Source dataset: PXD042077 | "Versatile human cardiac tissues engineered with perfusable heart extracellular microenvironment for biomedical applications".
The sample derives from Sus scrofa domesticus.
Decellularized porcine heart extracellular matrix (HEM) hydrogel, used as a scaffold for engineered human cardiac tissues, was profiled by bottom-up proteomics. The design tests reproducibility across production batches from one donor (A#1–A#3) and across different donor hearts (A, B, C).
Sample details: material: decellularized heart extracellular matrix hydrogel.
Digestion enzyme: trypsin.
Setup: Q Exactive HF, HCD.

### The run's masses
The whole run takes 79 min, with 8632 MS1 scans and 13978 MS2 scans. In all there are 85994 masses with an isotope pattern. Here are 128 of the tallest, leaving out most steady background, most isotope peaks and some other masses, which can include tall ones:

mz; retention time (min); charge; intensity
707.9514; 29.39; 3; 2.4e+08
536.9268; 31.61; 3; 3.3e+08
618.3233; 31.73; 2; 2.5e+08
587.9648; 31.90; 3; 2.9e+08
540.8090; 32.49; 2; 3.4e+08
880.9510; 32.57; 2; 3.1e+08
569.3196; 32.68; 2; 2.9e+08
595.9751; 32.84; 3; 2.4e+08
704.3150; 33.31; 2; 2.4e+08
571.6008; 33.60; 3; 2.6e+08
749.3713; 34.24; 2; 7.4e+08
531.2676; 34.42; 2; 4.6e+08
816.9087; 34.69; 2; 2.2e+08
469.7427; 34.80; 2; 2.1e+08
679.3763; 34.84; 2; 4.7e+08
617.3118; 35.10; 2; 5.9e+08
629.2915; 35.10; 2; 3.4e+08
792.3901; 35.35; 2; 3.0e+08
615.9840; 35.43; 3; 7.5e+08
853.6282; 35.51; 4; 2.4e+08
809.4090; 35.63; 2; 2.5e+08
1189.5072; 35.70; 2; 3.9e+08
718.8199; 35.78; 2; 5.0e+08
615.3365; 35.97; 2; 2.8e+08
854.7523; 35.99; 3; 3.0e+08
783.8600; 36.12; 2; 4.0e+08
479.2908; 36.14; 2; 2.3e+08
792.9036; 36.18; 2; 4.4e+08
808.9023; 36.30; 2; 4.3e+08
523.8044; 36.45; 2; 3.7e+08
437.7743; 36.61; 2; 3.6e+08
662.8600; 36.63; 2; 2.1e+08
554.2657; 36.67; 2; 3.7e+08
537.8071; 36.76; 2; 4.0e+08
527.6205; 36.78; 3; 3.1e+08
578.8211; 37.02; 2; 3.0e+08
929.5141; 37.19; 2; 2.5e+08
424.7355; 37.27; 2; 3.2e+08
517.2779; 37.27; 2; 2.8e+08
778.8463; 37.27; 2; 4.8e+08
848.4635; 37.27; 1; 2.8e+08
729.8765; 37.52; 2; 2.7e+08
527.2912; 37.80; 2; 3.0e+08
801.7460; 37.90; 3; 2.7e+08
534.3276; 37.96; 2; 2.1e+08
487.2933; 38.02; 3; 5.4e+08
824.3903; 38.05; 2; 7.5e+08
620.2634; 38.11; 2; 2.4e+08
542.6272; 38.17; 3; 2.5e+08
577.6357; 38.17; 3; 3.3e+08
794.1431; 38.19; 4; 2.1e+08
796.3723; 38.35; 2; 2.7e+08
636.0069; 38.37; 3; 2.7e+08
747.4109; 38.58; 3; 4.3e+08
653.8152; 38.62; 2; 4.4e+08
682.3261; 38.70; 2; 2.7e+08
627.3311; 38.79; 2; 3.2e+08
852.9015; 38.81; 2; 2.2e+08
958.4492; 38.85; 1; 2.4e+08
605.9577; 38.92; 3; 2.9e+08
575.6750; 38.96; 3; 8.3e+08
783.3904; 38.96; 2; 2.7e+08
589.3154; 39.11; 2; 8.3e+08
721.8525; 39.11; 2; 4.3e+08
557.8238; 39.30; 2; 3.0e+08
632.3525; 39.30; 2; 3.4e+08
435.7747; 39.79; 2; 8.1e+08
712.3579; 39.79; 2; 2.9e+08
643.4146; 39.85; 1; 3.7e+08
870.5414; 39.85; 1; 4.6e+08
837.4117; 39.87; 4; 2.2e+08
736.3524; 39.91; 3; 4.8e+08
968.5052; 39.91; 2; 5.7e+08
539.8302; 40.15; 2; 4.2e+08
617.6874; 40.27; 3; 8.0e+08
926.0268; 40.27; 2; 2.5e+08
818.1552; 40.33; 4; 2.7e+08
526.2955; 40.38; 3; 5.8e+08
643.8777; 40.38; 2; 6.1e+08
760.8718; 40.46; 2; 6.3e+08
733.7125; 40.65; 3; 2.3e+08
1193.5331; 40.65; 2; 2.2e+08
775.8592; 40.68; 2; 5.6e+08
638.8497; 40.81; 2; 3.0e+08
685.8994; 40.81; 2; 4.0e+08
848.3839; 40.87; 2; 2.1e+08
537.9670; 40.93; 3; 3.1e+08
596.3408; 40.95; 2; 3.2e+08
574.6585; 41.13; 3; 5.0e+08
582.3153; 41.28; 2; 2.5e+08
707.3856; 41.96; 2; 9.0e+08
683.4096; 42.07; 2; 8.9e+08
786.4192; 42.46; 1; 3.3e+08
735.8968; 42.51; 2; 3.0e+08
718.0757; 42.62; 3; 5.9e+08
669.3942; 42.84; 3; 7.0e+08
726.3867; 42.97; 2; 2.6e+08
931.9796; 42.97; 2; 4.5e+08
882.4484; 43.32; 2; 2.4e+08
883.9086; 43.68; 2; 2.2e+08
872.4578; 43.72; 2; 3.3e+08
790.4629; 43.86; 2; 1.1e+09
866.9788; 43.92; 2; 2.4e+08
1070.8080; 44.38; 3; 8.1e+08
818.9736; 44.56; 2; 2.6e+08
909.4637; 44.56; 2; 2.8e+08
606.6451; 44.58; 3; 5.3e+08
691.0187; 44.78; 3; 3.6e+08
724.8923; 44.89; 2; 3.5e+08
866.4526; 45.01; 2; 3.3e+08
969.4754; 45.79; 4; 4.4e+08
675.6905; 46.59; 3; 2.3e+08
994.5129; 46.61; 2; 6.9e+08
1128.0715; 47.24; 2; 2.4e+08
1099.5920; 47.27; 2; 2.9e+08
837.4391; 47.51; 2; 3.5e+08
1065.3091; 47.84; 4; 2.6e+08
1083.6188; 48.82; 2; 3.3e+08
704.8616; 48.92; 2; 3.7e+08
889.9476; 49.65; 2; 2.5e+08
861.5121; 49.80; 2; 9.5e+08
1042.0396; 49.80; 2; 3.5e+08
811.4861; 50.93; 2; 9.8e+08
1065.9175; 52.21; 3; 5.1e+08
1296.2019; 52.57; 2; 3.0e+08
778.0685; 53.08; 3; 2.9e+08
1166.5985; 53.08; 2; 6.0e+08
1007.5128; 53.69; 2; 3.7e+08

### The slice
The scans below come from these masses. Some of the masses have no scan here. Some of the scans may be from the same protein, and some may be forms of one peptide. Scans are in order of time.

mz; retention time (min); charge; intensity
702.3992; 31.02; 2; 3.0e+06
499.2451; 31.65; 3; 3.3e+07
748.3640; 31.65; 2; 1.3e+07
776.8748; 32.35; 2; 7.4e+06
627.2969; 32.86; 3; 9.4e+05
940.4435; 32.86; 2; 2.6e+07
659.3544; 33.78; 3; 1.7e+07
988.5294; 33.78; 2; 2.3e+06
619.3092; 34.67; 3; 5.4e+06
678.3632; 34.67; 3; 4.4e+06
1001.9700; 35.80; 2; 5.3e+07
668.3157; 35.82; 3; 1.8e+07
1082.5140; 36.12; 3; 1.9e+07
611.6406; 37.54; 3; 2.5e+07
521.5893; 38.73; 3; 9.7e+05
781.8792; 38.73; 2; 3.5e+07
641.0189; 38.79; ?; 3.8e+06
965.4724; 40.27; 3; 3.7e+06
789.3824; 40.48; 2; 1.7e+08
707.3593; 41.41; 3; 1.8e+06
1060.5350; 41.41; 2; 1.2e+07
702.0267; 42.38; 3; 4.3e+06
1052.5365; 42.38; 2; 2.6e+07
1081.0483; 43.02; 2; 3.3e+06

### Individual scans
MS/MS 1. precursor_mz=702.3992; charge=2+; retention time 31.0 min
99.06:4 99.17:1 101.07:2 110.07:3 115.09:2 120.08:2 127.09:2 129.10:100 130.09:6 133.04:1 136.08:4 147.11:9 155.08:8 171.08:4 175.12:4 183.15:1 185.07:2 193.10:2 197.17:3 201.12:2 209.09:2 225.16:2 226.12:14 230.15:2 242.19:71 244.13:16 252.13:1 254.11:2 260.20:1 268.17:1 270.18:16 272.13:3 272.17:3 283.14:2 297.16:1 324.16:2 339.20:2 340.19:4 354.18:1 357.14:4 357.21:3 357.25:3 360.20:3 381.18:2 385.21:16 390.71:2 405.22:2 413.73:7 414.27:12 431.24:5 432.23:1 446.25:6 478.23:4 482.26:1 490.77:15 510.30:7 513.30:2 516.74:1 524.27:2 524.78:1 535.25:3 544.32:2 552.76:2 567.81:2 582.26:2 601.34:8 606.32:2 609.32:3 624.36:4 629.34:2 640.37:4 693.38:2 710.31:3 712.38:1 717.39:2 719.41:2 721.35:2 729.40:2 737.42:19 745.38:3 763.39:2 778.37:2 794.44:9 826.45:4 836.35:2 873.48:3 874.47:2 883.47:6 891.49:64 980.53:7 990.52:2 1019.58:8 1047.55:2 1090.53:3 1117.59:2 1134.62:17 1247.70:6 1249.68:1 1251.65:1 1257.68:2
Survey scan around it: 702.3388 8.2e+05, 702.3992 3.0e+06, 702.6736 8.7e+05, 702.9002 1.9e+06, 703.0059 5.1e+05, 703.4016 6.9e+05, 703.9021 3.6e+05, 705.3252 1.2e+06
Peptide call: [Carbamidomethyl]-VLDKPGPPEGPLK
Confidence: 0.80
Source protein: Titin (A0A8D0P1X1), if the peptide is right
Peaks accounted for:
- y1, 147.11
- y2, 260.20
- y3, 357.25
- y4, 414.27
- y6, 640.37
- y7, 737.42
- y8, 794.44
- y9, 891.49
- y9++, 446.25
- y10, 1019.58
- y10++, 510.30
- y11, 1134.62
- y11++, 567.81
- y12, 1247.70
- y12++, 624.36
- b2, 270.18
- b3, 385.21
- b4, 513.30
- b9, 990.52
- b10, 1047.55
- b10++, 524.27
- b12, 1257.68
- b12++, 629.34
- y1-NH3, 130.09
- y7-H2O, 719.41
- y9-H2O, 873.48
- y9-NH3, 874.47
- y11-NH3, 1117.59
- a1, 129.10
- a2, 242.19
- a3, 357.21
- PG-CO internal, 127.09
- PG internal, 155.08
- DK internal, 244.13
- PGP internal, 252.13
- GPL internal, 268.17
- PPE internal, 324.16
- GPPE internal, 381.18
- PGPPE internal, 478.23
- PGPPEG internal, 535.25

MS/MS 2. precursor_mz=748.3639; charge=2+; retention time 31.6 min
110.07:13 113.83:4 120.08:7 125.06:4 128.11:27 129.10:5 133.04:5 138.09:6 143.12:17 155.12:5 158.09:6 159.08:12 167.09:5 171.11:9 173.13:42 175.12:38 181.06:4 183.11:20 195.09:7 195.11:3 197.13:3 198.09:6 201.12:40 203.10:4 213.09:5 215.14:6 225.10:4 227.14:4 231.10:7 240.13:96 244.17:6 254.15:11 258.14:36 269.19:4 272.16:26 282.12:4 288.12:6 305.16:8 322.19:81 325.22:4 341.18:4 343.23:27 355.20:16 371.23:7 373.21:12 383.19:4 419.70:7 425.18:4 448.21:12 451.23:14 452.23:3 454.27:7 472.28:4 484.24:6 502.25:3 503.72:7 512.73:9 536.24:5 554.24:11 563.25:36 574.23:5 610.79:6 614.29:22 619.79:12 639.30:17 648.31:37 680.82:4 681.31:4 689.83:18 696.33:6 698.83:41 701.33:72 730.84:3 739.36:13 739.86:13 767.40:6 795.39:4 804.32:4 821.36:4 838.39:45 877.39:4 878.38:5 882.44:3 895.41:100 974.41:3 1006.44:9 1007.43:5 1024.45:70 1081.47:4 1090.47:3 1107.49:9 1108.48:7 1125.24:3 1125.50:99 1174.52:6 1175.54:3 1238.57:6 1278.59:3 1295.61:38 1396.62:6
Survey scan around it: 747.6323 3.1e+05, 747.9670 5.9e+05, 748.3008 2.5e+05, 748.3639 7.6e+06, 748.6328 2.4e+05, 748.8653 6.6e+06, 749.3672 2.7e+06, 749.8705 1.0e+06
Peptide call: VTGLTEGHSYEFR
Confidence: 0.99
Source protein: Titin (A0A8D0P1X1)
Peaks accounted for:
- y1, 175.12
- y2, 322.19
- y3, 451.23
- y4, 614.29
- y5, 701.33
- y6, 838.39
- y6++, 419.70
- y7, 895.41
- y7++, 448.21
- y8, 1024.45
- y8++, 512.73
- y9, 1125.50
- y9++, 563.25
- y10++, 619.79
- y11, 1295.61
- y11++, 648.31
- y12++, 698.83
- b2, 201.12
- b3, 258.14
- b4, 371.23
- b5, 472.28
- y1-NH3, 158.09
- y2-NH3, 305.16
- y6-NH3, 821.36
- y7-H2O, 877.39
- y7-NH3, 878.38
- y8-H2O, 1006.44
- y8-NH3, 1007.43
- y8-H2O++, 503.72
- y9-H2O, 1107.49
- y9-NH3, 1108.48
- y9-H2O++, 554.24
- y10-H2O++, 610.79
- y11-H2O++, 639.30
- y12-H2O++, 689.83
- b2-H2O, 183.11
- b3-H2O, 240.13
- b5-H2O, 454.27
- a2, 173.13
- a4, 343.23
- parent-H2O++, 739.36
- GL-CO internal, 143.12
- TG internal, 159.08
- GH-CO internal, 167.09
- GL internal, 171.11
- GH internal, 195.09
- LT-H2O internal, 197.13
- TE-CO internal, 203.10
- TE-H2O internal, 213.09
- LT internal, 215.14
- HS internal, 225.10
- TE internal, 231.10
- TGL-H2O internal, 254.15
- TGL internal, 272.16
- GHS internal, 282.12
- TEG internal, 288.12
- TGLT internal, 373.21
- TEGH internal, 425.18
- Imm-H, 110.07
- Imm-F, 120.08
- parent-H2O++ isotope, 739.86

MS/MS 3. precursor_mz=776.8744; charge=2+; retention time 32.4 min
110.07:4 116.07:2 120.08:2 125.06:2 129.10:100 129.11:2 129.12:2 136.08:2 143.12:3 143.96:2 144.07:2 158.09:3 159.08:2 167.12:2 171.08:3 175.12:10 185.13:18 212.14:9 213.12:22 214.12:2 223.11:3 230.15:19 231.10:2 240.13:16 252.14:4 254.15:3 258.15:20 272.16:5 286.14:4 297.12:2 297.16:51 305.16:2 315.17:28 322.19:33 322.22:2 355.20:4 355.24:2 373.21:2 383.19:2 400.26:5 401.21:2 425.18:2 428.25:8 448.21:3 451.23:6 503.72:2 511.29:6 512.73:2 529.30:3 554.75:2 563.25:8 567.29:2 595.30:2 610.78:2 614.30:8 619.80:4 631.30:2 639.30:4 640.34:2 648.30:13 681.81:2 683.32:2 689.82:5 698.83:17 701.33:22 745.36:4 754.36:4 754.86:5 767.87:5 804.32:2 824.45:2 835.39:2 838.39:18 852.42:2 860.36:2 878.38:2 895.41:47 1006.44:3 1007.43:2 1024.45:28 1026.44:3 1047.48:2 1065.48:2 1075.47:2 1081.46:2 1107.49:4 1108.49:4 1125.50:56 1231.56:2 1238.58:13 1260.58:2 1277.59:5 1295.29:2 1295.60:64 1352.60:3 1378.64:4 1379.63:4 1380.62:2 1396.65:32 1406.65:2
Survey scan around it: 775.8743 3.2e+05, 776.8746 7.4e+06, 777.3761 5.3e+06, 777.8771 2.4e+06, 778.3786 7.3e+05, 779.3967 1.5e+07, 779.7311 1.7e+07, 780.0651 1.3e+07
Against scan 2, the neutral mass is about 57.02 Da heavier. Shared peaks include that scan's y8, y8++, y9, y9++, y10++, y11, y11++ and y12++. Shifted by that mass: that scan's b2 to 258.15, b3 to 315.17, b4 to 428.25, b5 to 529.30.
Peptide call: [Carbamidomethyl]-VTGLTEGHSYEFR
Confidence: 0.75
Source protein: Titin (A0A8D0P1X1), if the peptide is right
Peaks accounted for:
- y1, 175.12
- y2, 322.19
- y3, 451.23
- y4, 614.30
- y5, 701.33
- y6, 838.39
- y7, 895.41
- y7++, 448.21
- y8, 1024.45
- y8++, 512.73
- y9, 1125.50
- y9++, 563.25
- y10, 1238.58
- y10++, 619.80
- y11, 1295.60
- y11++, 648.30
- y12, 1396.65
- y12++, 698.83
- b2, 258.15
- b3, 315.17
- b4, 428.25
- b5, 529.30
- b8, 852.42
- b11, 1231.56
- b12, 1378.64
- b12++, 689.82
- y1-NH3, 158.09
- y2-NH3, 305.16
- y5-H2O, 683.32
- y7-NH3, 878.38
- y8-H2O, 1006.44
- y8-NH3, 1007.43
- y8-H2O++, 503.72
- y9-H2O, 1107.49
- y11-H2O, 1277.59
- y11-H2O++, 639.30
- y12-NH3, 1379.63
- b2-H2O, 240.13
- b3-H2O, 297.16
- b5-H2O, 511.29
- b6-H2O, 640.34
- a1, 129.10
- a2, 230.15
- a4, 400.26
- parent-H2O++, 767.87
- TG internal, 159.08
- TE internal, 231.10
- TGL-H2O internal, 254.15
- TGL internal, 272.16
- TGLT internal, 373.21
- GLTE internal, 401.21
- TEGH internal, 425.18
- Imm-H, 110.07
- Imm-F, 120.08
- Imm-Y, 136.08
- y9-H2O isotope, 1108.49

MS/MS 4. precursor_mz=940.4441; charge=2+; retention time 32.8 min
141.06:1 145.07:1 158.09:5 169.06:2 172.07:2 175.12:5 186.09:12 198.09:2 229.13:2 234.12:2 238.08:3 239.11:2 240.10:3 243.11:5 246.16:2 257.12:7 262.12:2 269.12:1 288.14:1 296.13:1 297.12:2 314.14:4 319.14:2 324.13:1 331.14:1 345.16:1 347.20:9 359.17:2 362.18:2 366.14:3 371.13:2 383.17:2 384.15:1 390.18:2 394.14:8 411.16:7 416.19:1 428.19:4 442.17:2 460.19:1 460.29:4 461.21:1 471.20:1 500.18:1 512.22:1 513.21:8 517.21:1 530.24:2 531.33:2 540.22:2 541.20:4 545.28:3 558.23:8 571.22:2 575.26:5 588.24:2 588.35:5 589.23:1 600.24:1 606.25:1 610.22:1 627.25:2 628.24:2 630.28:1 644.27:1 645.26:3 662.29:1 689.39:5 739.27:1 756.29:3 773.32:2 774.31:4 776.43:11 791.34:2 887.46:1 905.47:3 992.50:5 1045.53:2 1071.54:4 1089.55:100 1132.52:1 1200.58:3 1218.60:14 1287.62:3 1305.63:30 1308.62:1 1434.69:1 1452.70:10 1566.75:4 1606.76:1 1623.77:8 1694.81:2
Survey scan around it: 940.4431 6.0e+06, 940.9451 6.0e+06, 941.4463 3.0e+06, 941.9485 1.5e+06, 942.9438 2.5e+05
Peptide call: NAAGNFSEPSESTGAITAR
Confidence: 0.99
Source protein: Titin (A0A8D0P1X1)
Peaks accounted for:
- y1, 175.12
- y2, 246.16
- y3, 347.20
- y4, 460.29
- y5, 531.33
- y6, 588.35
- y7, 689.39
- y8, 776.43
- y9, 905.47
- y10, 992.50
- y11, 1089.55
- y11++, 545.28
- y12, 1218.60
- y13, 1305.63
- y14, 1452.70
- y15, 1566.75
- y16, 1623.77
- y17, 1694.81
- b2, 186.09
- b3, 257.12
- b4, 314.14
- b5, 428.19
- b6, 575.26
- b7, 662.29
- b8, 791.34
- y9-H2O, 887.46
- y11-H2O, 1071.54
- y12-H2O, 1200.58
- y13-H2O, 1287.62
- y14-H2O, 1434.69
- b2-NH3, 169.06
- b3-H2O, 239.11
- b3-NH3, 240.10
- b4-NH3, 297.12
- b5-NH3, 411.16
- b6-NH3, 558.23
- b7-NH3, 645.26
- b8-H2O, 773.32
- b8-NH3, 774.31
- a2, 158.09
- a3, 229.13
- GN internal, 172.07
- NF-CO internal, 234.12
- AGN internal, 243.11
- NF internal, 262.12
- GNF internal, 319.14
- AGNF internal, 390.18

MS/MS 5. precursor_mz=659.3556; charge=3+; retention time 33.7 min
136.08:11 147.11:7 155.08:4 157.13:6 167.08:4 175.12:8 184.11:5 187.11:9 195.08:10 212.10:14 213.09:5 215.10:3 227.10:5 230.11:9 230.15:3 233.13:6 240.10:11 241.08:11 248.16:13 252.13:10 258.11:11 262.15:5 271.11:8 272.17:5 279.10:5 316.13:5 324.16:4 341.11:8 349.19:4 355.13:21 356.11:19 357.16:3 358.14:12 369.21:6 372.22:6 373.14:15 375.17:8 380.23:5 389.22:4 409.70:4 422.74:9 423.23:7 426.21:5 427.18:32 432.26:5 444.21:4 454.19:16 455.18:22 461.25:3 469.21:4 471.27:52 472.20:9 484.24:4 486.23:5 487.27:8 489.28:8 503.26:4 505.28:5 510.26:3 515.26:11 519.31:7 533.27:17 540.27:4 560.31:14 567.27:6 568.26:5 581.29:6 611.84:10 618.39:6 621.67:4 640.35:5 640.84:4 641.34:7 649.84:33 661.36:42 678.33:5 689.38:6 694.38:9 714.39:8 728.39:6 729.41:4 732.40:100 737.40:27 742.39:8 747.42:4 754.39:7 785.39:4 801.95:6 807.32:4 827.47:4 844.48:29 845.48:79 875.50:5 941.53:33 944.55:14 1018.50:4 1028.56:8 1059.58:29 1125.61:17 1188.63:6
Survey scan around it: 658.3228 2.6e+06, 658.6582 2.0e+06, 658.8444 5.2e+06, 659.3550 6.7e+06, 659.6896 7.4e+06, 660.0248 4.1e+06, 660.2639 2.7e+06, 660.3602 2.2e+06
Peptide call: NPYKPPGPPSPPEVSAITK
Confidence: 0.99
Source protein: Titin (A0A8D0P1X1)
Peaks accounted for:
- y1, 147.11
- y2, 248.16
- y5, 519.31
- y6, 618.39
- y7, 747.42
- y8, 844.48
- y8++, 422.74
- y9, 941.53
- y9++, 471.27
- y10, 1028.56
- y11, 1125.61
- y12++, 611.84
- y13++, 640.35
- y15++, 737.40
- b2, 212.10
- b3, 375.17
- b4, 503.26
- b4++, 252.13
- b6++, 349.19
- b7, 754.39
- y2-H2O, 230.15
- y15-H2O++, 728.39
- b2-NH3, 195.08
- b3-H2O, 357.16
- b3-NH3, 358.14
- b10-NH3, 1018.50
- a2, 184.11
- PPE internal, 324.16
- KPPG internal, 380.23
- PYK internal, 389.22
- PEVSA internal, 484.24
- PPGPPS internal, 533.27
- PPEVSA internal, 581.29
- Imm-Y, 136.08

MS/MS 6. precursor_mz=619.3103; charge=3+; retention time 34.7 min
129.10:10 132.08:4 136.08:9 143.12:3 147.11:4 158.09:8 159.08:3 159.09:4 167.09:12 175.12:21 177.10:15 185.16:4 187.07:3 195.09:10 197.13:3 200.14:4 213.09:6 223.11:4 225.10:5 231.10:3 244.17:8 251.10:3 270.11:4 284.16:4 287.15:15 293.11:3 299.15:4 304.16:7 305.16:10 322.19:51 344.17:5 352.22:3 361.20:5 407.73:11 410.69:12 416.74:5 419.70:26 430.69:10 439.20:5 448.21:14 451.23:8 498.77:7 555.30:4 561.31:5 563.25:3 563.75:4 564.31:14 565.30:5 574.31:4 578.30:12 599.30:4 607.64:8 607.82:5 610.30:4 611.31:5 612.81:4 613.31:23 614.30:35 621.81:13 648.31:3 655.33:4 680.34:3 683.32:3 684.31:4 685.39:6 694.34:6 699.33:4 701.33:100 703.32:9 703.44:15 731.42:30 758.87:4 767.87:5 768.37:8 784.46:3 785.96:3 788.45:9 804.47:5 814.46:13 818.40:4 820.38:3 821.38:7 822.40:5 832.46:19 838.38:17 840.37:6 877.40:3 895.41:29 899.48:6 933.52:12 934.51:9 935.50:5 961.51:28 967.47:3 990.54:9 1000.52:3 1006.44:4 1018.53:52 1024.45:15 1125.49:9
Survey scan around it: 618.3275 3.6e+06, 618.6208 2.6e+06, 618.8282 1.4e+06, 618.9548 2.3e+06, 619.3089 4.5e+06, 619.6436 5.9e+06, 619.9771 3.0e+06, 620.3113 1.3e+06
Against scan 2, this peptide measures about 360.20 Da heavier. Shared peaks include scan 2's y6, y6++, y7, y7++, y8, y9, y9++ and y11++. Shifted by that mass: that scan's b2 to 561.31 (b4 here), b4 to 731.42 (b6 here), b5 to 832.46 (b7 here).
Peptide call: [Carbamidomethyl]-FRVTGLTEGHSYEFR
Confidence: 0.70
Source protein: Titin (A0A8D0P1X1), if the peptide is right
Peaks accounted for:
- y1, 175.12
- y2, 322.19
- y3, 451.23
- y4, 614.30
- y5, 701.33
- y6, 838.38
- y6++, 419.70
- y7, 895.41
- y7++, 448.21
- y8, 1024.45
- y9, 1125.49
- y9++, 563.25
- y11++, 648.31
- b2, 361.20
- b4, 561.31
- b6, 731.42
- b7, 832.46
- b7++, 416.74
- b8, 961.51
- b9, 1018.53
- b10++, 578.30
- b11++, 621.81
- b13++, 767.87
- y1-NH3, 158.09
- y2-NH3, 305.16
- y5-H2O, 683.32
- y6-H2O++, 410.69
- y7-H2O, 877.40
- y7-H2O++, 439.20
- y8-H2O, 1006.44
- b2-NH3, 344.17
- b7-H2O, 814.46
- b7-H2O++, 407.73
- b9-H2O, 1000.52
- b11-H2O++, 612.81
- b12-H2O++, 694.34
- b13-H2O++, 758.87
- a1, 177.10
- a7, 804.47
- a8, 933.52
- a9, 990.54
- parent-H2O+++, 613.31
- TG internal, 159.08
- GH-CO internal, 167.09
- EG internal, 187.07
- GH internal, 195.09
- TE-H2O internal, 213.09
- SY-CO internal, 223.11
- HS internal, 225.10
- TE internal, 231.10
- SY internal, 251.10
- YE internal, 293.11
- Imm-Y, 136.08
- y9++ isotope, 563.75
- b13++ isotope, 768.37

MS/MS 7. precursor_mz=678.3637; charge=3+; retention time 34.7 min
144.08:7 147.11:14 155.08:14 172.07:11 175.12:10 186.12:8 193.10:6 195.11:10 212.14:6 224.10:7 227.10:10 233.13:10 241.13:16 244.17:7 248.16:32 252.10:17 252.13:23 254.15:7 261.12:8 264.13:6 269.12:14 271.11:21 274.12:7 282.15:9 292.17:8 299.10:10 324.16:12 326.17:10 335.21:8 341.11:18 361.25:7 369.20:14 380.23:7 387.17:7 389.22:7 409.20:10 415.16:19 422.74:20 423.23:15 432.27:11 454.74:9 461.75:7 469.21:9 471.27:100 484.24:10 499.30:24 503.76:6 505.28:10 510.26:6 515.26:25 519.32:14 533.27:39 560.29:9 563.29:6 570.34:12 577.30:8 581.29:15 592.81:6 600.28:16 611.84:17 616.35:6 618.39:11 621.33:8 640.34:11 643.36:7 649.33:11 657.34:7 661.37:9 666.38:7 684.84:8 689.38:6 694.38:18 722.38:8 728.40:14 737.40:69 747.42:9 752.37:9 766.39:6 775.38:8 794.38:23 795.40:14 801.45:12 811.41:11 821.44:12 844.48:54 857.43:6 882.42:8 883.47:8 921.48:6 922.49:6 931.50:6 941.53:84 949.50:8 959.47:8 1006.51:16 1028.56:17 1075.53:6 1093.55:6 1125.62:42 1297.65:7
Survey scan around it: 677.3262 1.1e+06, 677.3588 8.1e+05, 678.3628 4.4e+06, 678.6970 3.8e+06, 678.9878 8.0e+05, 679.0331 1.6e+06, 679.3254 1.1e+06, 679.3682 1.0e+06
Against scan 5, this peptide measures about 57.02 Da heavier. Recurring here: scan 5's y8++, y9, y9++, y10, y11, y12++, y13++ and y15++. Shifted by that mass: scan 5's b2 to 269.12, b4 to 560.29, b7 to 811.41.
Peptide call: [Carbamidomethyl]-NPYKPPGPPSPPEVSAITK
Confidence: 0.60
Source protein: Titin (A0A8D0P1X1), if the peptide is right
Peaks accounted for:
- y1, 147.11
- y2, 248.16
- y3, 361.25
- y5, 519.32
- y6, 618.39
- y7, 747.42
- y8, 844.48
- y8++, 422.74
- y9, 941.53
- y9++, 471.27
- y10, 1028.56
- y11, 1125.62
- y12++, 611.84
- y13++, 640.34
- y15++, 737.40
- y16++, 801.45
- y18++, 931.50
- b1, 172.07
- b2, 269.12
- b4, 560.29
- b5, 657.34
- b7, 811.41
- b8++, 454.74
- y15-H2O++, 728.40
- y18-H2O++, 922.49
- b2-NH3, 252.10
- b3-NH3, 415.16
- b7-NH3, 794.38
- b10-NH3, 1075.53
- a1, 144.08
- a2, 241.13
- PG internal, 155.08
- PP internal, 195.11
- PE internal, 227.10
- PY-CO internal, 233.13
- PPG internal, 252.13
- PY internal, 261.12
- PPS-H2O internal, 264.13
- PPS internal, 282.15
- YK internal, 292.17
- PPE internal, 324.16
- PEV internal, 326.17
- KPPG internal, 380.23
- PYK internal, 389.22
- PEVSA internal, 484.24
- PPEVS internal, 510.26
- PPGPPS internal, 533.27
- PPEVSA internal, 581.29

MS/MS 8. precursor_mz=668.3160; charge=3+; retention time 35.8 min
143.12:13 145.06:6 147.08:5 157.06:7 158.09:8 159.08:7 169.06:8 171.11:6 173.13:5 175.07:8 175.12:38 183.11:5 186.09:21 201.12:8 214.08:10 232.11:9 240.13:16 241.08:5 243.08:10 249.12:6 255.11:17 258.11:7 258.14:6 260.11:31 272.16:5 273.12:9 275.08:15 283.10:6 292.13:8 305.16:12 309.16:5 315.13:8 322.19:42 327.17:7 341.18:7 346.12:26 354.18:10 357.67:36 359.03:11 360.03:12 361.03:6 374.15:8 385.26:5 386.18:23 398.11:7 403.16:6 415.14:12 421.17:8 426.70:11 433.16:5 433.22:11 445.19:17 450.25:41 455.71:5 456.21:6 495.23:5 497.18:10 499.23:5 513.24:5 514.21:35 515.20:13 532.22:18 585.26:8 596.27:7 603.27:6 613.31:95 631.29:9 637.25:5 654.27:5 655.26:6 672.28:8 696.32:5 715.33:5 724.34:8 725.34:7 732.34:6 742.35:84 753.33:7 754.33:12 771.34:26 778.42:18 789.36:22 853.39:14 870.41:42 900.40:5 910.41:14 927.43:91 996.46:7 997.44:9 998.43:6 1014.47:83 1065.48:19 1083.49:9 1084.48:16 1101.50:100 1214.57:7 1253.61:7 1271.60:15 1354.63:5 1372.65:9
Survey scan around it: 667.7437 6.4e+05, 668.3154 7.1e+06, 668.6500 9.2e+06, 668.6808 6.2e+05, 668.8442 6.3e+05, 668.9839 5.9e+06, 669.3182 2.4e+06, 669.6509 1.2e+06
Peptide call: VC[Carbamidomethyl]NASVTGLSSGQEYQFR
Confidence: 0.99
Source protein: Titin (A0A8D0P1X1)
Peaks accounted for:
- y1, 175.12
- y2, 322.19
- y3, 450.25
- y4, 613.31
- y5, 742.35
- y6, 870.41
- y7, 927.43
- y8, 1014.47
- y9, 1101.50
- y10, 1214.57
- y11, 1271.60
- y12, 1372.65
- b2, 260.11
- b3, 374.15
- b4, 445.19
- b5, 532.22
- b6, 631.29
- b7, 732.34
- b8, 789.36
- y1-NH3, 158.09
- y2-NH3, 305.16
- y3-NH3, 433.22
- y5-H2O, 724.34
- y6-NH3, 853.39
- y6-H2O++, 426.70
- y7-NH3, 910.41
- y7-NH3++, 455.71
- y8-H2O, 996.46
- y8-NH3, 997.44
- y8-NH3++, 499.23
- y9-H2O, 1083.49
- y12-H2O, 1354.63
- b5-H2O, 514.21
- b8-H2O, 771.34
- a2, 232.11
- GL-CO internal, 143.12
- SG internal, 145.06
- SS-CO internal, 147.08
- SS-H2O internal, 157.06
- AS internal, 159.08
- GL internal, 171.11
- VT-CO internal, 173.13
- SS internal, 175.07
- VT-H2O internal, 183.11
- NA internal, 186.09
- VT internal, 201.12
- ASV-H2O internal, 240.13
- NAS-H2O internal, 255.11
- QE internal, 258.11
- ASV internal, 258.14
- TGL internal, 272.16
- NAS internal, 273.12
- YQ internal, 292.13
- GQE internal, 315.13
- C[Carbamidomethyl]NA internal, 346.12
- QEY-H2O internal, 403.16
- QEY internal, 421.17

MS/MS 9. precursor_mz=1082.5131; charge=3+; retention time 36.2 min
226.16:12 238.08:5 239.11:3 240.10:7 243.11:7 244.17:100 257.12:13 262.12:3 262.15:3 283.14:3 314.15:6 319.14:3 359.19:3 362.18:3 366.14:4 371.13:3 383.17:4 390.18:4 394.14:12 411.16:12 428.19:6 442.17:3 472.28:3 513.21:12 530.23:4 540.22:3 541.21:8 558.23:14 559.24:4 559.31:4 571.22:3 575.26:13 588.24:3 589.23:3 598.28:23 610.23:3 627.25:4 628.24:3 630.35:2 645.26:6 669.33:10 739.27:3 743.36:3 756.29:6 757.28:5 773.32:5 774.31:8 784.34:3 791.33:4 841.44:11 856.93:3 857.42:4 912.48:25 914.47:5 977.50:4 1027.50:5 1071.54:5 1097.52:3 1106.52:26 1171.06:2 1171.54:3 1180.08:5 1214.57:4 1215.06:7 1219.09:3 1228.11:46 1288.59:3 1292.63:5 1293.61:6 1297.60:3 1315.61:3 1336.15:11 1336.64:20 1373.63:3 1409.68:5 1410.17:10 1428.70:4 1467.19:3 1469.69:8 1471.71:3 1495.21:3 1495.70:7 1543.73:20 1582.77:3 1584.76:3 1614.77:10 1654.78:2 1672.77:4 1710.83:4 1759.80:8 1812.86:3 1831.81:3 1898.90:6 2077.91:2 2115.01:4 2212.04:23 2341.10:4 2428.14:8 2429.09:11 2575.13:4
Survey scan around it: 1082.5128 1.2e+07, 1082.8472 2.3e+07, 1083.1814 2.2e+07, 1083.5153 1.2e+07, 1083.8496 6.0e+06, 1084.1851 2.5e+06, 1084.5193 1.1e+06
Against scan 4, the neutral mass is about 1365.64 Da heavier. The peaks in common include that scan's b3, b4, b5, b6 and b8. Moved by the same mass, divided by the ion's charge: that scan's y11++ to 1228.11 (y24++ here).
Peptide call: NAAGNFSEPSESTGAITARDEIDAPNASLDPK
Confidence: 0.99
Source protein: Titin (A0A8D0P1X1)
Peaks accounted for:
- y2, 244.17
- y3, 359.19
- y4, 472.28
- y5, 559.31
- y6, 630.35
- y8, 841.44
- y9, 912.48
- y10, 1027.50
- y16++, 856.93
- y19++, 977.50
- y21++, 1071.54
- y24++, 1228.11
- y25++, 1292.63
- y26++, 1336.15
- y27++, 1409.68
- y29++, 1495.21
- b3, 257.12
- b4, 314.15
- b5, 428.19
- b6, 575.26
- b8, 791.33
- y2-H2O, 226.16
- y23-NH3, 2341.10
- y23-NH3++, 1171.06
- y24-H2O++, 1219.09
- b3-H2O, 239.11
- b3-NH3, 240.10
- b5-NH3, 411.16
- b6-NH3, 558.23
- b7-NH3, 645.26
- b8-H2O, 773.32
- b8-NH3, 774.31
- AGN internal, 243.11
- NF internal, 262.12
- APN internal, 283.14
- GNF internal, 319.14
- AGNF internal, 390.18
- PNASLD internal, 598.28
- y26++ isotope, 1336.64
- y27++ isotope, 1410.17
- y29++ isotope, 1495.70

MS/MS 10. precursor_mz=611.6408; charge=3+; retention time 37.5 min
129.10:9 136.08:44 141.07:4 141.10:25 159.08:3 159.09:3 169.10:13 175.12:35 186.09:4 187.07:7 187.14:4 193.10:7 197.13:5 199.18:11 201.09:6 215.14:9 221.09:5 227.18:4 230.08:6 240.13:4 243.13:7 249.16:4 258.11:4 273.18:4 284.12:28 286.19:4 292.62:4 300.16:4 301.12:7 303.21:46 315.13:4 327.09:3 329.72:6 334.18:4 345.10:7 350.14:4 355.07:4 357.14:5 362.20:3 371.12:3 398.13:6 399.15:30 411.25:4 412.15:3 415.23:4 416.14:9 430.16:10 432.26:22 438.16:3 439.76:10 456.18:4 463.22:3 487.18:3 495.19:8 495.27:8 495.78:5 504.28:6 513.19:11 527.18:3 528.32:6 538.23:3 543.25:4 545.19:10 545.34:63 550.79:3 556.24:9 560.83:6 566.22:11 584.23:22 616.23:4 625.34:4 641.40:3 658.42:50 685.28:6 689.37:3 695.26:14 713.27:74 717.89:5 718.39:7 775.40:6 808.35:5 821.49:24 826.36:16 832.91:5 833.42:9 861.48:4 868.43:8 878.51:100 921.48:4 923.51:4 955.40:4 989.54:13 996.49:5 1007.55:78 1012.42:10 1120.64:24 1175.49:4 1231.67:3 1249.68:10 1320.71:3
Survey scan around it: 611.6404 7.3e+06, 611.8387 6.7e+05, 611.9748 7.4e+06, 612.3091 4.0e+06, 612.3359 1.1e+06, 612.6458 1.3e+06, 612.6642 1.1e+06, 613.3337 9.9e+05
Peptide call: PADDGGAEIEGYILEKR
Confidence: 0.99
Source protein: Titin (A0A8D0P1X1)
Peaks accounted for:
- y1, 175.12
- y2, 303.21
- y3, 432.26
- y4, 545.34
- y4++, 273.18
- y5, 658.42
- y5++, 329.72
- y6, 821.49
- y6++, 411.25
- y7, 878.51
- y7++, 439.76
- y8, 1007.55
- y8++, 504.28
- y9, 1120.64
- y9++, 560.83
- y10, 1249.68
- y10++, 625.34
- y11, 1320.71
- y12++, 689.37
- y13++, 717.89
- y14++, 775.40
- y15++, 832.91
- y16++, 868.43
- b2, 169.10
- b3, 284.12
- b4, 399.15
- b5, 456.18
- b6, 513.19
- b7, 584.23
- b8, 713.27
- b9, 826.36
- b10, 955.40
- b11, 1012.42
- b12, 1175.49
- y2-NH3, 286.19
- y3-NH3, 415.23
- y4-NH3, 528.32
- y5-NH3, 641.40
- y7-NH3, 861.48
- y8-H2O, 989.54
- y10-H2O, 1231.67
- b5-H2O, 438.16
- b7-H2O, 566.22
- b8-H2O, 695.26
- b9-H2O, 808.35
- a2, 141.10
- a7, 556.24
- a8, 685.28
- AD-CO internal, 159.08
- GGA internal, 186.09
- AD internal, 187.07
- GY-CO internal, 193.10
- IL-CO internal, 199.18
- AE internal, 201.09
- EI-CO internal, 215.14
- GY internal, 221.09
- IL internal, 227.18
- DGG internal, 230.08
- EI internal, 243.13
- GAE internal, 258.11
- IEG internal, 300.16
- DGGA internal, 301.12
- GGAE internal, 315.13
- GYI internal, 334.18
- DDGG internal, 345.10
- EGY internal, 350.14
- IEGY internal, 463.22
- Imm-Y, 136.08
- y13++ isotope, 718.39
- y15++ isotope, 833.42

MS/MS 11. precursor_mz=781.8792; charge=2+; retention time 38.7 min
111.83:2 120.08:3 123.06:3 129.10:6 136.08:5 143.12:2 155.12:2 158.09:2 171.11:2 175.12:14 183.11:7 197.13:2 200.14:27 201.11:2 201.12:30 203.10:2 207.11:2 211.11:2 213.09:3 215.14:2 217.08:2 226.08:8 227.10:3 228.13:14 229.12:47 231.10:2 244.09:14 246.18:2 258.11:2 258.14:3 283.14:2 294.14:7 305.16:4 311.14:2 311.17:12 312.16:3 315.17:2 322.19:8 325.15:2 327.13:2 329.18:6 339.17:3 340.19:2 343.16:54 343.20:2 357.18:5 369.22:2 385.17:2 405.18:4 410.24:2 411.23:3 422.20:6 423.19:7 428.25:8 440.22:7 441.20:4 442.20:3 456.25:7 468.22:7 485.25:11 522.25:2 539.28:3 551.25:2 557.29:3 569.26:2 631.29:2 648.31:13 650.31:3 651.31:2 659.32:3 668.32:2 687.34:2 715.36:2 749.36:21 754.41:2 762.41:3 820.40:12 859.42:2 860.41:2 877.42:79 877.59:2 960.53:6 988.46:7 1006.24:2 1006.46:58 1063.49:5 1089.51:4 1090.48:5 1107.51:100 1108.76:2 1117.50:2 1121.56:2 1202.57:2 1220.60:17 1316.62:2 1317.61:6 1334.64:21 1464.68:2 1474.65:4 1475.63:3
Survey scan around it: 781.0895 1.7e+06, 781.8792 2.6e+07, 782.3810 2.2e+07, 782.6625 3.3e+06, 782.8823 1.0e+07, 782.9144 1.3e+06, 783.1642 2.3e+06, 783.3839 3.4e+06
Peptide call: VENLTEGATYYFR
Confidence: 0.99
Source protein: Titin (A0A8D0P1X1)
Peaks accounted for:
- y1, 175.12
- y2, 322.19
- y3, 485.25
- y4, 648.31
- y5, 749.36
- y6, 820.40
- y7, 877.42
- y8, 1006.46
- y9, 1107.51
- y10, 1220.60
- y11, 1334.64
- b2, 229.12
- b3, 343.16
- b4, 456.25
- b5, 557.29
- y1-NH3, 158.09
- y2-NH3, 305.16
- y3-NH3, 468.22
- y4-NH3, 631.29
- y8-H2O, 988.46
- y9-H2O, 1089.51
- y9-NH3, 1090.48
- y10-H2O, 1202.57
- y11-H2O, 1316.62
- y11-NH3, 1317.61
- b2-H2O, 211.11
- b3-H2O, 325.15
- b5-H2O, 539.28
- b6-H2O, 668.32
- a2, 201.12
- a3, 315.17
- a4, 428.25
- LT-H2O internal, 197.13
- NL-CO internal, 200.14
- TE-CO internal, 203.10
- TE-H2O internal, 213.09
- LT internal, 215.14
- EN-H2O internal, 226.08
- NL internal, 228.13
- TE internal, 231.10
- EN internal, 244.09
- EGA internal, 258.11
- YF-CO internal, 283.14
- YF internal, 311.14
- NLT-H2O internal, 311.17
- YY internal, 327.13
- NLT internal, 329.18
- ENL-H2O internal, 339.17
- ENL internal, 357.18
- Imm-F, 120.08
- Imm-Y, 136.08

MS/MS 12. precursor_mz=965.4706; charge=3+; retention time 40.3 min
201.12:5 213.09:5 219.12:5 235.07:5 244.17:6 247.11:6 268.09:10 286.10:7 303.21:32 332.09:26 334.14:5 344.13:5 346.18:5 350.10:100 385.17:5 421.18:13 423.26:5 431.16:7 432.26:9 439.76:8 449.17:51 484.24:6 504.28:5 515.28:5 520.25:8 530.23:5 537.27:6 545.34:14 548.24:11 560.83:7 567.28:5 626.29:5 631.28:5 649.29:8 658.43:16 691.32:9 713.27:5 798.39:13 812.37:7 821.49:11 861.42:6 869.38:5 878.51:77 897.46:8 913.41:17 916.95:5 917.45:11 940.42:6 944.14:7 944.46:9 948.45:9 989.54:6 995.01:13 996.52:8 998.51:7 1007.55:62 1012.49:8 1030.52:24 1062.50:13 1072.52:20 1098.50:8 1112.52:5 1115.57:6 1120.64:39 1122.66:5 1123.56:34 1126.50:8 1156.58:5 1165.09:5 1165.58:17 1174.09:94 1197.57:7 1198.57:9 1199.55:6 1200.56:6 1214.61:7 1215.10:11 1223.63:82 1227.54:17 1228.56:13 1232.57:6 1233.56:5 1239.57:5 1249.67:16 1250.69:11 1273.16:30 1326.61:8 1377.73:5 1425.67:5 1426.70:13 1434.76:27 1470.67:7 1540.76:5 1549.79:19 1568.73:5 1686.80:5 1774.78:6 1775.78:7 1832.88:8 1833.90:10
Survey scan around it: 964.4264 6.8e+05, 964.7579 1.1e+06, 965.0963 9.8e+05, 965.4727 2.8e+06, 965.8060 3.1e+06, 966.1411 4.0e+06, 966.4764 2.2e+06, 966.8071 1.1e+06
Compared with scan 10, this peptide measures about 1061.49 Da heavier. Recurring here: scan 10's y6, y7, y7++, y8, y8++, y9, y9++ and y10. Moved by the same mass: that scan's b8 to 1774.78 (b17 here).
Peptide call: DSM[Oxidation]VVTWARPADDGGAEIEGYILEKR
Confidence: 0.99
Source protein: Titin (A0A8D0P1X1)
Peaks accounted for:
- y2, 303.21
- y3, 432.26
- y4, 545.34
- y5, 658.43
- y6, 821.49
- y7, 878.51
- y7++, 439.76
- y8, 1007.55
- y8++, 504.28
- y9, 1120.64
- y9++, 560.83
- y10, 1249.67
- y12, 1377.73
- y13, 1434.76
- y14, 1549.79
- y17, 1832.88
- y17++, 916.95
- y18++, 995.01
- y19++, 1030.52
- y20++, 1123.56
- y21++, 1174.09
- y22++, 1223.63
- y23++, 1273.16
- b3, 350.10
- b4, 449.17
- b5, 548.24
- b6, 649.29
- b9, 1062.50
- b17, 1774.78
- y8-H2O, 989.54
- y21-H2O++, 1165.09
- y21-NH3++, 1165.58
- y22-H2O++, 1214.61
- y22-NH3++, 1215.10
- b3-CH4SO, 286.10
- b3-H2O, 332.09
- b4-CH4SO, 385.17
- b4-H2O, 431.16
- b5-CH4SO, 484.24
- b5-H2O, 530.23
- b6-H2O, 631.28
- b9-CH4SO, 998.51
- a4, 421.18
- a5, 520.25
- parent-CH4SO+++, 944.14
- VT internal, 201.12
- M[Oxidation]V-CO internal, 219.12
- SM[Oxidation] internal, 235.07
- M[Oxidation]V internal, 247.11
- SM[Oxidation]V internal, 334.14
- M[Oxidation]VV internal, 346.18
- y17++ isotope, 917.45
- b17 isotope, 1775.78

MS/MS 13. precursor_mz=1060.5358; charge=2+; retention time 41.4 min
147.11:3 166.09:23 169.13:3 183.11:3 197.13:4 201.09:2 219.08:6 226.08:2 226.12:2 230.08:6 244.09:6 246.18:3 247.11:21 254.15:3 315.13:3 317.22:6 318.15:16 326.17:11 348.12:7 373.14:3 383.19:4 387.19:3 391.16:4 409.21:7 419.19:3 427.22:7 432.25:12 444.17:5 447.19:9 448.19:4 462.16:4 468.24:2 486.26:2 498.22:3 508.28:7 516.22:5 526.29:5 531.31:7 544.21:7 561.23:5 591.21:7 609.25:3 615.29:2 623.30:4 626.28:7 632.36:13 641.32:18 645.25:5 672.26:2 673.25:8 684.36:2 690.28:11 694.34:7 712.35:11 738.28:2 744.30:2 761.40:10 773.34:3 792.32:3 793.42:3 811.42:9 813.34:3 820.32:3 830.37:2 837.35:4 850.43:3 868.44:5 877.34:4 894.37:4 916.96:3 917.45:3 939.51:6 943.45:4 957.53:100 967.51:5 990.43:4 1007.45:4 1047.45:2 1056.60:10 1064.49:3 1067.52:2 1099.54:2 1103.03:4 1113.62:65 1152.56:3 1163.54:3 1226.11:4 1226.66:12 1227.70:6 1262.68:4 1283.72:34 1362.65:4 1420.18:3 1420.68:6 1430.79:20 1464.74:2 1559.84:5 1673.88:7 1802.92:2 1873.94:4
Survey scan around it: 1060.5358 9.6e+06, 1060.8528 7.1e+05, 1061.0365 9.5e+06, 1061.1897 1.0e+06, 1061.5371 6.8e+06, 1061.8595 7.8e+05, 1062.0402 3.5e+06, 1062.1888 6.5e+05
Peptide call: VM[Oxidation]AENEFGIGVPVETVDAVK
Confidence: 0.99
Source protein: Titin (A0A8D0P1X1)
Peaks accounted for:
- y1, 147.11
- y2, 246.18
- y3, 317.22
- y4, 432.25
- y5, 531.31
- y6, 632.36
- y7, 761.40
- y9, 957.53
- y10, 1056.60
- y11, 1113.62
- y13, 1283.72
- y14, 1430.79
- y15, 1559.84
- y16, 1673.88
- y17, 1802.92
- y18, 1873.94
- b2, 247.11
- b3, 318.15
- b4, 447.19
- b5, 561.23
- b6, 690.28
- b7, 837.35
- b8, 894.37
- b9, 1007.45
- b11, 1163.54
- y9-H2O, 939.51
- b2-CH4SO, 183.11
- b3-CH4SO, 254.15
- b4-CH4SO, 383.19
- b5-NH3, 544.21
- b6-CH4SO, 626.28
- b6-H2O, 672.26
- b6-NH3, 673.25
- b7-NH3, 820.32
- b8-CH4SO, 830.37
- b8-NH3, 877.34
- b9-CH4SO, 943.45
- b9-NH3, 990.43
- b10-NH3, 1047.45
- b11-CH4SO, 1099.54
- a4, 419.19
- VP-CO internal, 169.13
- VP internal, 197.13
- AE internal, 201.09
- M[Oxidation]A internal, 219.08
- EN-H2O internal, 226.08
- EN internal, 244.09
- AEN internal, 315.13
- PVE internal, 326.17
- M[Oxidation]AE internal, 348.12
- TVDA internal, 387.19
- NEF internal, 391.16
- AENE internal, 444.17
- NEFG internal, 448.19
- M[Oxidation]AEN internal, 462.16
- PVETV internal, 526.29
- PVETVD internal, 641.32

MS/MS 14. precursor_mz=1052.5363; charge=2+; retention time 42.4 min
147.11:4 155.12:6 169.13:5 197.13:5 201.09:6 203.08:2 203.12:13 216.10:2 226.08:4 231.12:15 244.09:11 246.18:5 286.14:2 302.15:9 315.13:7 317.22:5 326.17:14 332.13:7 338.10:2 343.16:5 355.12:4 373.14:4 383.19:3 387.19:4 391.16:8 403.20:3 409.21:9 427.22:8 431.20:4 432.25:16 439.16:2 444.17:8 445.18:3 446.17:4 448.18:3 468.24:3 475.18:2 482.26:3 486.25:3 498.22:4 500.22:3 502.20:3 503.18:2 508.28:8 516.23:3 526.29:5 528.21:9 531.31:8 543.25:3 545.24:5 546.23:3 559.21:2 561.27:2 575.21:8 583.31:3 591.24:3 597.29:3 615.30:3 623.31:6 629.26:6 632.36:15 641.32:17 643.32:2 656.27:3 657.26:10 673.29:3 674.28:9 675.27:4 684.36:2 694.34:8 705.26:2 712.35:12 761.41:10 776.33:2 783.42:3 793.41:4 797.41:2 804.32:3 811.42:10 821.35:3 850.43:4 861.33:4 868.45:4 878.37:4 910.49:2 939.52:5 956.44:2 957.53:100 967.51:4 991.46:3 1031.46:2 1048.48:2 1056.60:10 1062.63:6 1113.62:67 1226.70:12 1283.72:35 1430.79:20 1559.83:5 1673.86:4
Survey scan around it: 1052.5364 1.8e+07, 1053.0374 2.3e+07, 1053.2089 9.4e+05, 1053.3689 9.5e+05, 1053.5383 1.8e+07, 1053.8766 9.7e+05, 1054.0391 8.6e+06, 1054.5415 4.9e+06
Against scan 13, the neutral mass is about 16.00 Da lighter. Recurring here: scan 13's y6, y7, y9, y10, y11, y13, y14 and y15. Moved by the same mass: that scan's b2 to 231.12, b3 to 302.15, b4 to 431.20, b5 to 545.24, b6 to 674.28.
Peptide call: VMAENEFGIGVPVETVDAVK
Confidence: 0.99
Source protein: Titin (A0A8D0P1X1)
Peaks accounted for:
- y1, 147.11
- y2, 246.18
- y3, 317.22
- y4, 432.25
- y5, 531.31
- y6, 632.36
- y7, 761.41
- y9, 957.53
- y10, 1056.60
- y11, 1113.62
- y12, 1226.70
- y13, 1283.72
- y14, 1430.79
- y15, 1559.83
- b2, 231.12
- b3, 302.15
- b4, 431.20
- b5, 545.24
- b6, 674.28
- b7, 821.35
- b8, 878.37
- b9, 991.46
- b10, 1048.48
- y9-H2O, 939.52
- b5-NH3, 528.21
- b6-H2O, 656.27
- b6-NH3, 657.26
- b7-NH3, 804.32
- b10-NH3, 1031.46
- a2, 203.12
- a4, 403.20
- VP-CO internal, 169.13
- VP internal, 197.13
- AE internal, 201.09
- MA internal, 203.08
- EN-CO internal, 216.10
- EN-H2O internal, 226.08
- EN internal, 244.09
- VDA internal, 286.14
- AEN internal, 315.13
- PVE internal, 326.17
- MAE internal, 332.13
- ENE-H2O internal, 355.12
- ENE internal, 373.14
- TVDA internal, 387.19
- NEF internal, 391.16
- AENE internal, 444.17
- MAEN internal, 446.17
- NEFG internal, 448.18
- PVETV internal, 526.29
- PVETVD internal, 641.32

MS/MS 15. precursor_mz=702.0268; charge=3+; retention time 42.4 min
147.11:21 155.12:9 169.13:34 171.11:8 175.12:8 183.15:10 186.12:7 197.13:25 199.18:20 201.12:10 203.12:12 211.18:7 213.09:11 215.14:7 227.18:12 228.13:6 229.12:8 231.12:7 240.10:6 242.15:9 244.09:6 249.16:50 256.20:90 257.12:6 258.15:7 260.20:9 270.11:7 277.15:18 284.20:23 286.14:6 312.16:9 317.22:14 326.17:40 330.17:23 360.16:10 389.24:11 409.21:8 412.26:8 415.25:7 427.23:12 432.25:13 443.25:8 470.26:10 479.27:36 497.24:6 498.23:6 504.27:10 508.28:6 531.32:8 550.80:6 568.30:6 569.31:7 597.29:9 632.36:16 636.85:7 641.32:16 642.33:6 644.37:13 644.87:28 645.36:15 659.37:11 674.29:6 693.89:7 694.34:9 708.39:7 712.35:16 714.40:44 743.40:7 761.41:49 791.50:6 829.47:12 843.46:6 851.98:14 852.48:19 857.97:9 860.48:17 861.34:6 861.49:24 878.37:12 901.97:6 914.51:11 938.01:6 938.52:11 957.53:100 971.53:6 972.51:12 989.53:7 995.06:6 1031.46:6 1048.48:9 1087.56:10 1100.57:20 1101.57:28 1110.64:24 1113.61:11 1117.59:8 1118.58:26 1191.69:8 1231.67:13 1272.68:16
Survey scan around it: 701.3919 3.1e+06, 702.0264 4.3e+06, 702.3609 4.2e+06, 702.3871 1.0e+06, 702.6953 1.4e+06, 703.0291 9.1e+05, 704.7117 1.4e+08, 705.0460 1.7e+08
The same neutral mass as scan 14, at another charge and at about the same time. The peaks in common include scan 14's y1, y3, y4, y5, y6, y7, y9 and y11.
Peptide call: VMAENEFGIGVPVETVDAVK
Confidence: 0.99
Source protein: Titin (A0A8D0P1X1)
Peaks accounted for:
- y1, 147.11
- y3, 317.22
- y4, 432.25
- y5, 531.32
- y6, 632.36
- y7, 761.41
- y9, 957.53
- y9++, 479.27
- y11, 1113.61
- y17++, 901.97
- b2, 231.12
- b6, 674.29
- b8, 878.37
- b10, 1048.48
- y7-H2O, 743.40
- y9-H2O++, 470.26
- b8-NH3, 861.34
- a2, 203.12
- GIG internal, 228.13
- VDA internal, 286.14
- VET-H2O internal, 312.16
- PVE internal, 326.17
- VET internal, 330.17
- PVETVD internal, 641.32

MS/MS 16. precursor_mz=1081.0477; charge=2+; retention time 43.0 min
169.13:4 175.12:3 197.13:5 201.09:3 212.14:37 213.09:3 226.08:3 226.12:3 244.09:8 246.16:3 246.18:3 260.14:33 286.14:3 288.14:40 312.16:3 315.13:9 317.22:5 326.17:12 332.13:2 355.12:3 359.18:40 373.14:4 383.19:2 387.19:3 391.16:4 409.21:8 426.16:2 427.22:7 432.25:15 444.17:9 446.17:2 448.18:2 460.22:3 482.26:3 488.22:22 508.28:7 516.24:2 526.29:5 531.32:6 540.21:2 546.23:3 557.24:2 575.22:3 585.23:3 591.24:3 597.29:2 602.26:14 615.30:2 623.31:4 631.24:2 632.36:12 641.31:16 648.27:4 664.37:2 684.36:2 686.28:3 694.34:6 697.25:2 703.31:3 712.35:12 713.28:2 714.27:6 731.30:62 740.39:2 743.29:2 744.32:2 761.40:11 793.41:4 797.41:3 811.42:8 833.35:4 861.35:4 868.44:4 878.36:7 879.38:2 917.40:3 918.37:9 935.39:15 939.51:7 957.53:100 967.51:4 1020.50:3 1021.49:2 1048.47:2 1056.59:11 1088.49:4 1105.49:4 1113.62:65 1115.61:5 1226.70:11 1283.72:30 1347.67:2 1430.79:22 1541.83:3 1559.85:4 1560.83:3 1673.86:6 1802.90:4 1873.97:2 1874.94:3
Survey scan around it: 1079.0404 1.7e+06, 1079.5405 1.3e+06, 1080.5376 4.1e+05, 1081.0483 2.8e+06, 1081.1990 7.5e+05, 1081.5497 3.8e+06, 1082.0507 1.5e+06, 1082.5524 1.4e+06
Relative to scan 15, this peptide measures about 57.02 Da heavier. Shared peaks include scan 15's y3, y4, y5, y6, y7, y9 and y11. Shifted by that mass: scan 15's b2 to 288.14, b6 to 731.30, b8 to 935.39, b10 to 1105.49.
Peptide call: [Carbamidomethyl]-VMAENEFGIGVPVETVDAVK
Confidence: 0.70
Source protein: Titin (A0A8D0P1X1), if the peptide is right
Peaks accounted for:
- y2, 246.18
- y3, 317.22
- y4, 432.25
- y5, 531.32
- y6, 632.36
- y7, 761.40
- y9, 957.53
- y10, 1056.59
- y11, 1113.62
- y12, 1226.70
- y13, 1283.72
- y14, 1430.79
- y16, 1673.86
- y18, 1873.97
- b2, 288.14
- b3, 359.18
- b4, 488.22
- b5, 602.26
- b6, 731.30
- b7, 878.36
- b8, 935.39
- b9, 1048.47
- b10, 1105.49
- y9-H2O, 939.51
- y15-H2O, 1541.83
- b5-NH3, 585.23
- b6-NH3, 714.27
- b7-NH3, 861.35
- b8-NH3, 918.37
- a2, 260.14
- a4, 460.22
- VP-CO internal, 169.13
- VP internal, 197.13
- AE internal, 201.09
- EN-H2O internal, 226.08
- EN internal, 244.09
- VDA internal, 286.14
- AEN internal, 315.13
- PVE internal, 326.17
- MAE internal, 332.13
- TVDA internal, 387.19
- NEF internal, 391.16
- PVET internal, 427.22
- AENE internal, 444.17
- MAEN internal, 446.17
- NEFG internal, 448.18
- PVETV internal, 526.29
- PVETVD internal, 641.31

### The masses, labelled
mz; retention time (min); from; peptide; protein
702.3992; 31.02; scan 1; [Carbamidomethyl]-VLDKPGPPEGPLK (uncertain); Titin (A0A8D0P1X1), if the peptide is right
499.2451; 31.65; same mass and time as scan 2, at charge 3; VTGLTEGHSYEFR; Titin (A0A8D0P1X1)
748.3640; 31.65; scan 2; VTGLTEGHSYEFR; Titin (A0A8D0P1X1)
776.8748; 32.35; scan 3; [Carbamidomethyl]-VTGLTEGHSYEFR (uncertain); Titin (A0A8D0P1X1), if the peptide is right
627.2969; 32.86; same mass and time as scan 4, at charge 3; NAAGNFSEPSESTGAITAR; Titin (A0A8D0P1X1)
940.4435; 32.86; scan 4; NAAGNFSEPSESTGAITAR; Titin (A0A8D0P1X1)
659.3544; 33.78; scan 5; NPYKPPGPPSPPEVSAITK; Titin (A0A8D0P1X1)
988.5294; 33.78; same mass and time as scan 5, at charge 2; NPYKPPGPPSPPEVSAITK; Titin (A0A8D0P1X1)
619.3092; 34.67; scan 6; [Carbamidomethyl]-FRVTGLTEGHSYEFR (uncertain); Titin (A0A8D0P1X1), if the peptide is right
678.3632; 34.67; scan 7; [Carbamidomethyl]-NPYKPPGPPSPPEVSAITK (uncertain); Titin (A0A8D0P1X1), if the peptide is right
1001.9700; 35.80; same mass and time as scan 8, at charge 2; VC[Carbamidomethyl]NASVTGLSSGQEYQFR; Titin (A0A8D0P1X1)
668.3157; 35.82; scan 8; VC[Carbamidomethyl]NASVTGLSSGQEYQFR; Titin (A0A8D0P1X1)
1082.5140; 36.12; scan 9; NAAGNFSEPSESTGAITARDEIDAPNASLDPK; Titin (A0A8D0P1X1)
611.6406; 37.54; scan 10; PADDGGAEIEGYILEKR; Titin (A0A8D0P1X1)
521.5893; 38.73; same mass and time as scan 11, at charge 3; VENLTEGATYYFR; Titin (A0A8D0P1X1)
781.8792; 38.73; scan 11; VENLTEGATYYFR; Titin (A0A8D0P1X1)
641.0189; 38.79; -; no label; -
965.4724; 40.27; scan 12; DSM[Oxidation]VVTWARPADDGGAEIEGYILEKR; Titin (A0A8D0P1X1)
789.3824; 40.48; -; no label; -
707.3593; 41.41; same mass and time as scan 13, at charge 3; VM[Oxidation]AENEFGIGVPVETVDAVK; Titin (A0A8D0P1X1)
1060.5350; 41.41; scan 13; VM[Oxidation]AENEFGIGVPVETVDAVK; Titin (A0A8D0P1X1)
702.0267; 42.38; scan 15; VMAENEFGIGVPVETVDAVK; Titin (A0A8D0P1X1)
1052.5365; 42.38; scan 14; VMAENEFGIGVPVETVDAVK; Titin (A0A8D0P1X1)
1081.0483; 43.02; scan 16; [Carbamidomethyl]-VMAENEFGIGVPVETVDAVK (uncertain); Titin (A0A8D0P1X1), if the peptide is right

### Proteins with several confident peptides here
- Scans 2, 4, 5, 8, 9, 10, 11, 12, 13, 14 and 15: 9 peptides of Titin (A0A8D0P1X1). These scans cover residues 17784-17816, 17875-17892, 18289-18320, 18505-18549 and 18571-18583 of its 27034 residues. Scans 1, 3, 6, 7 and 16 may belong here too.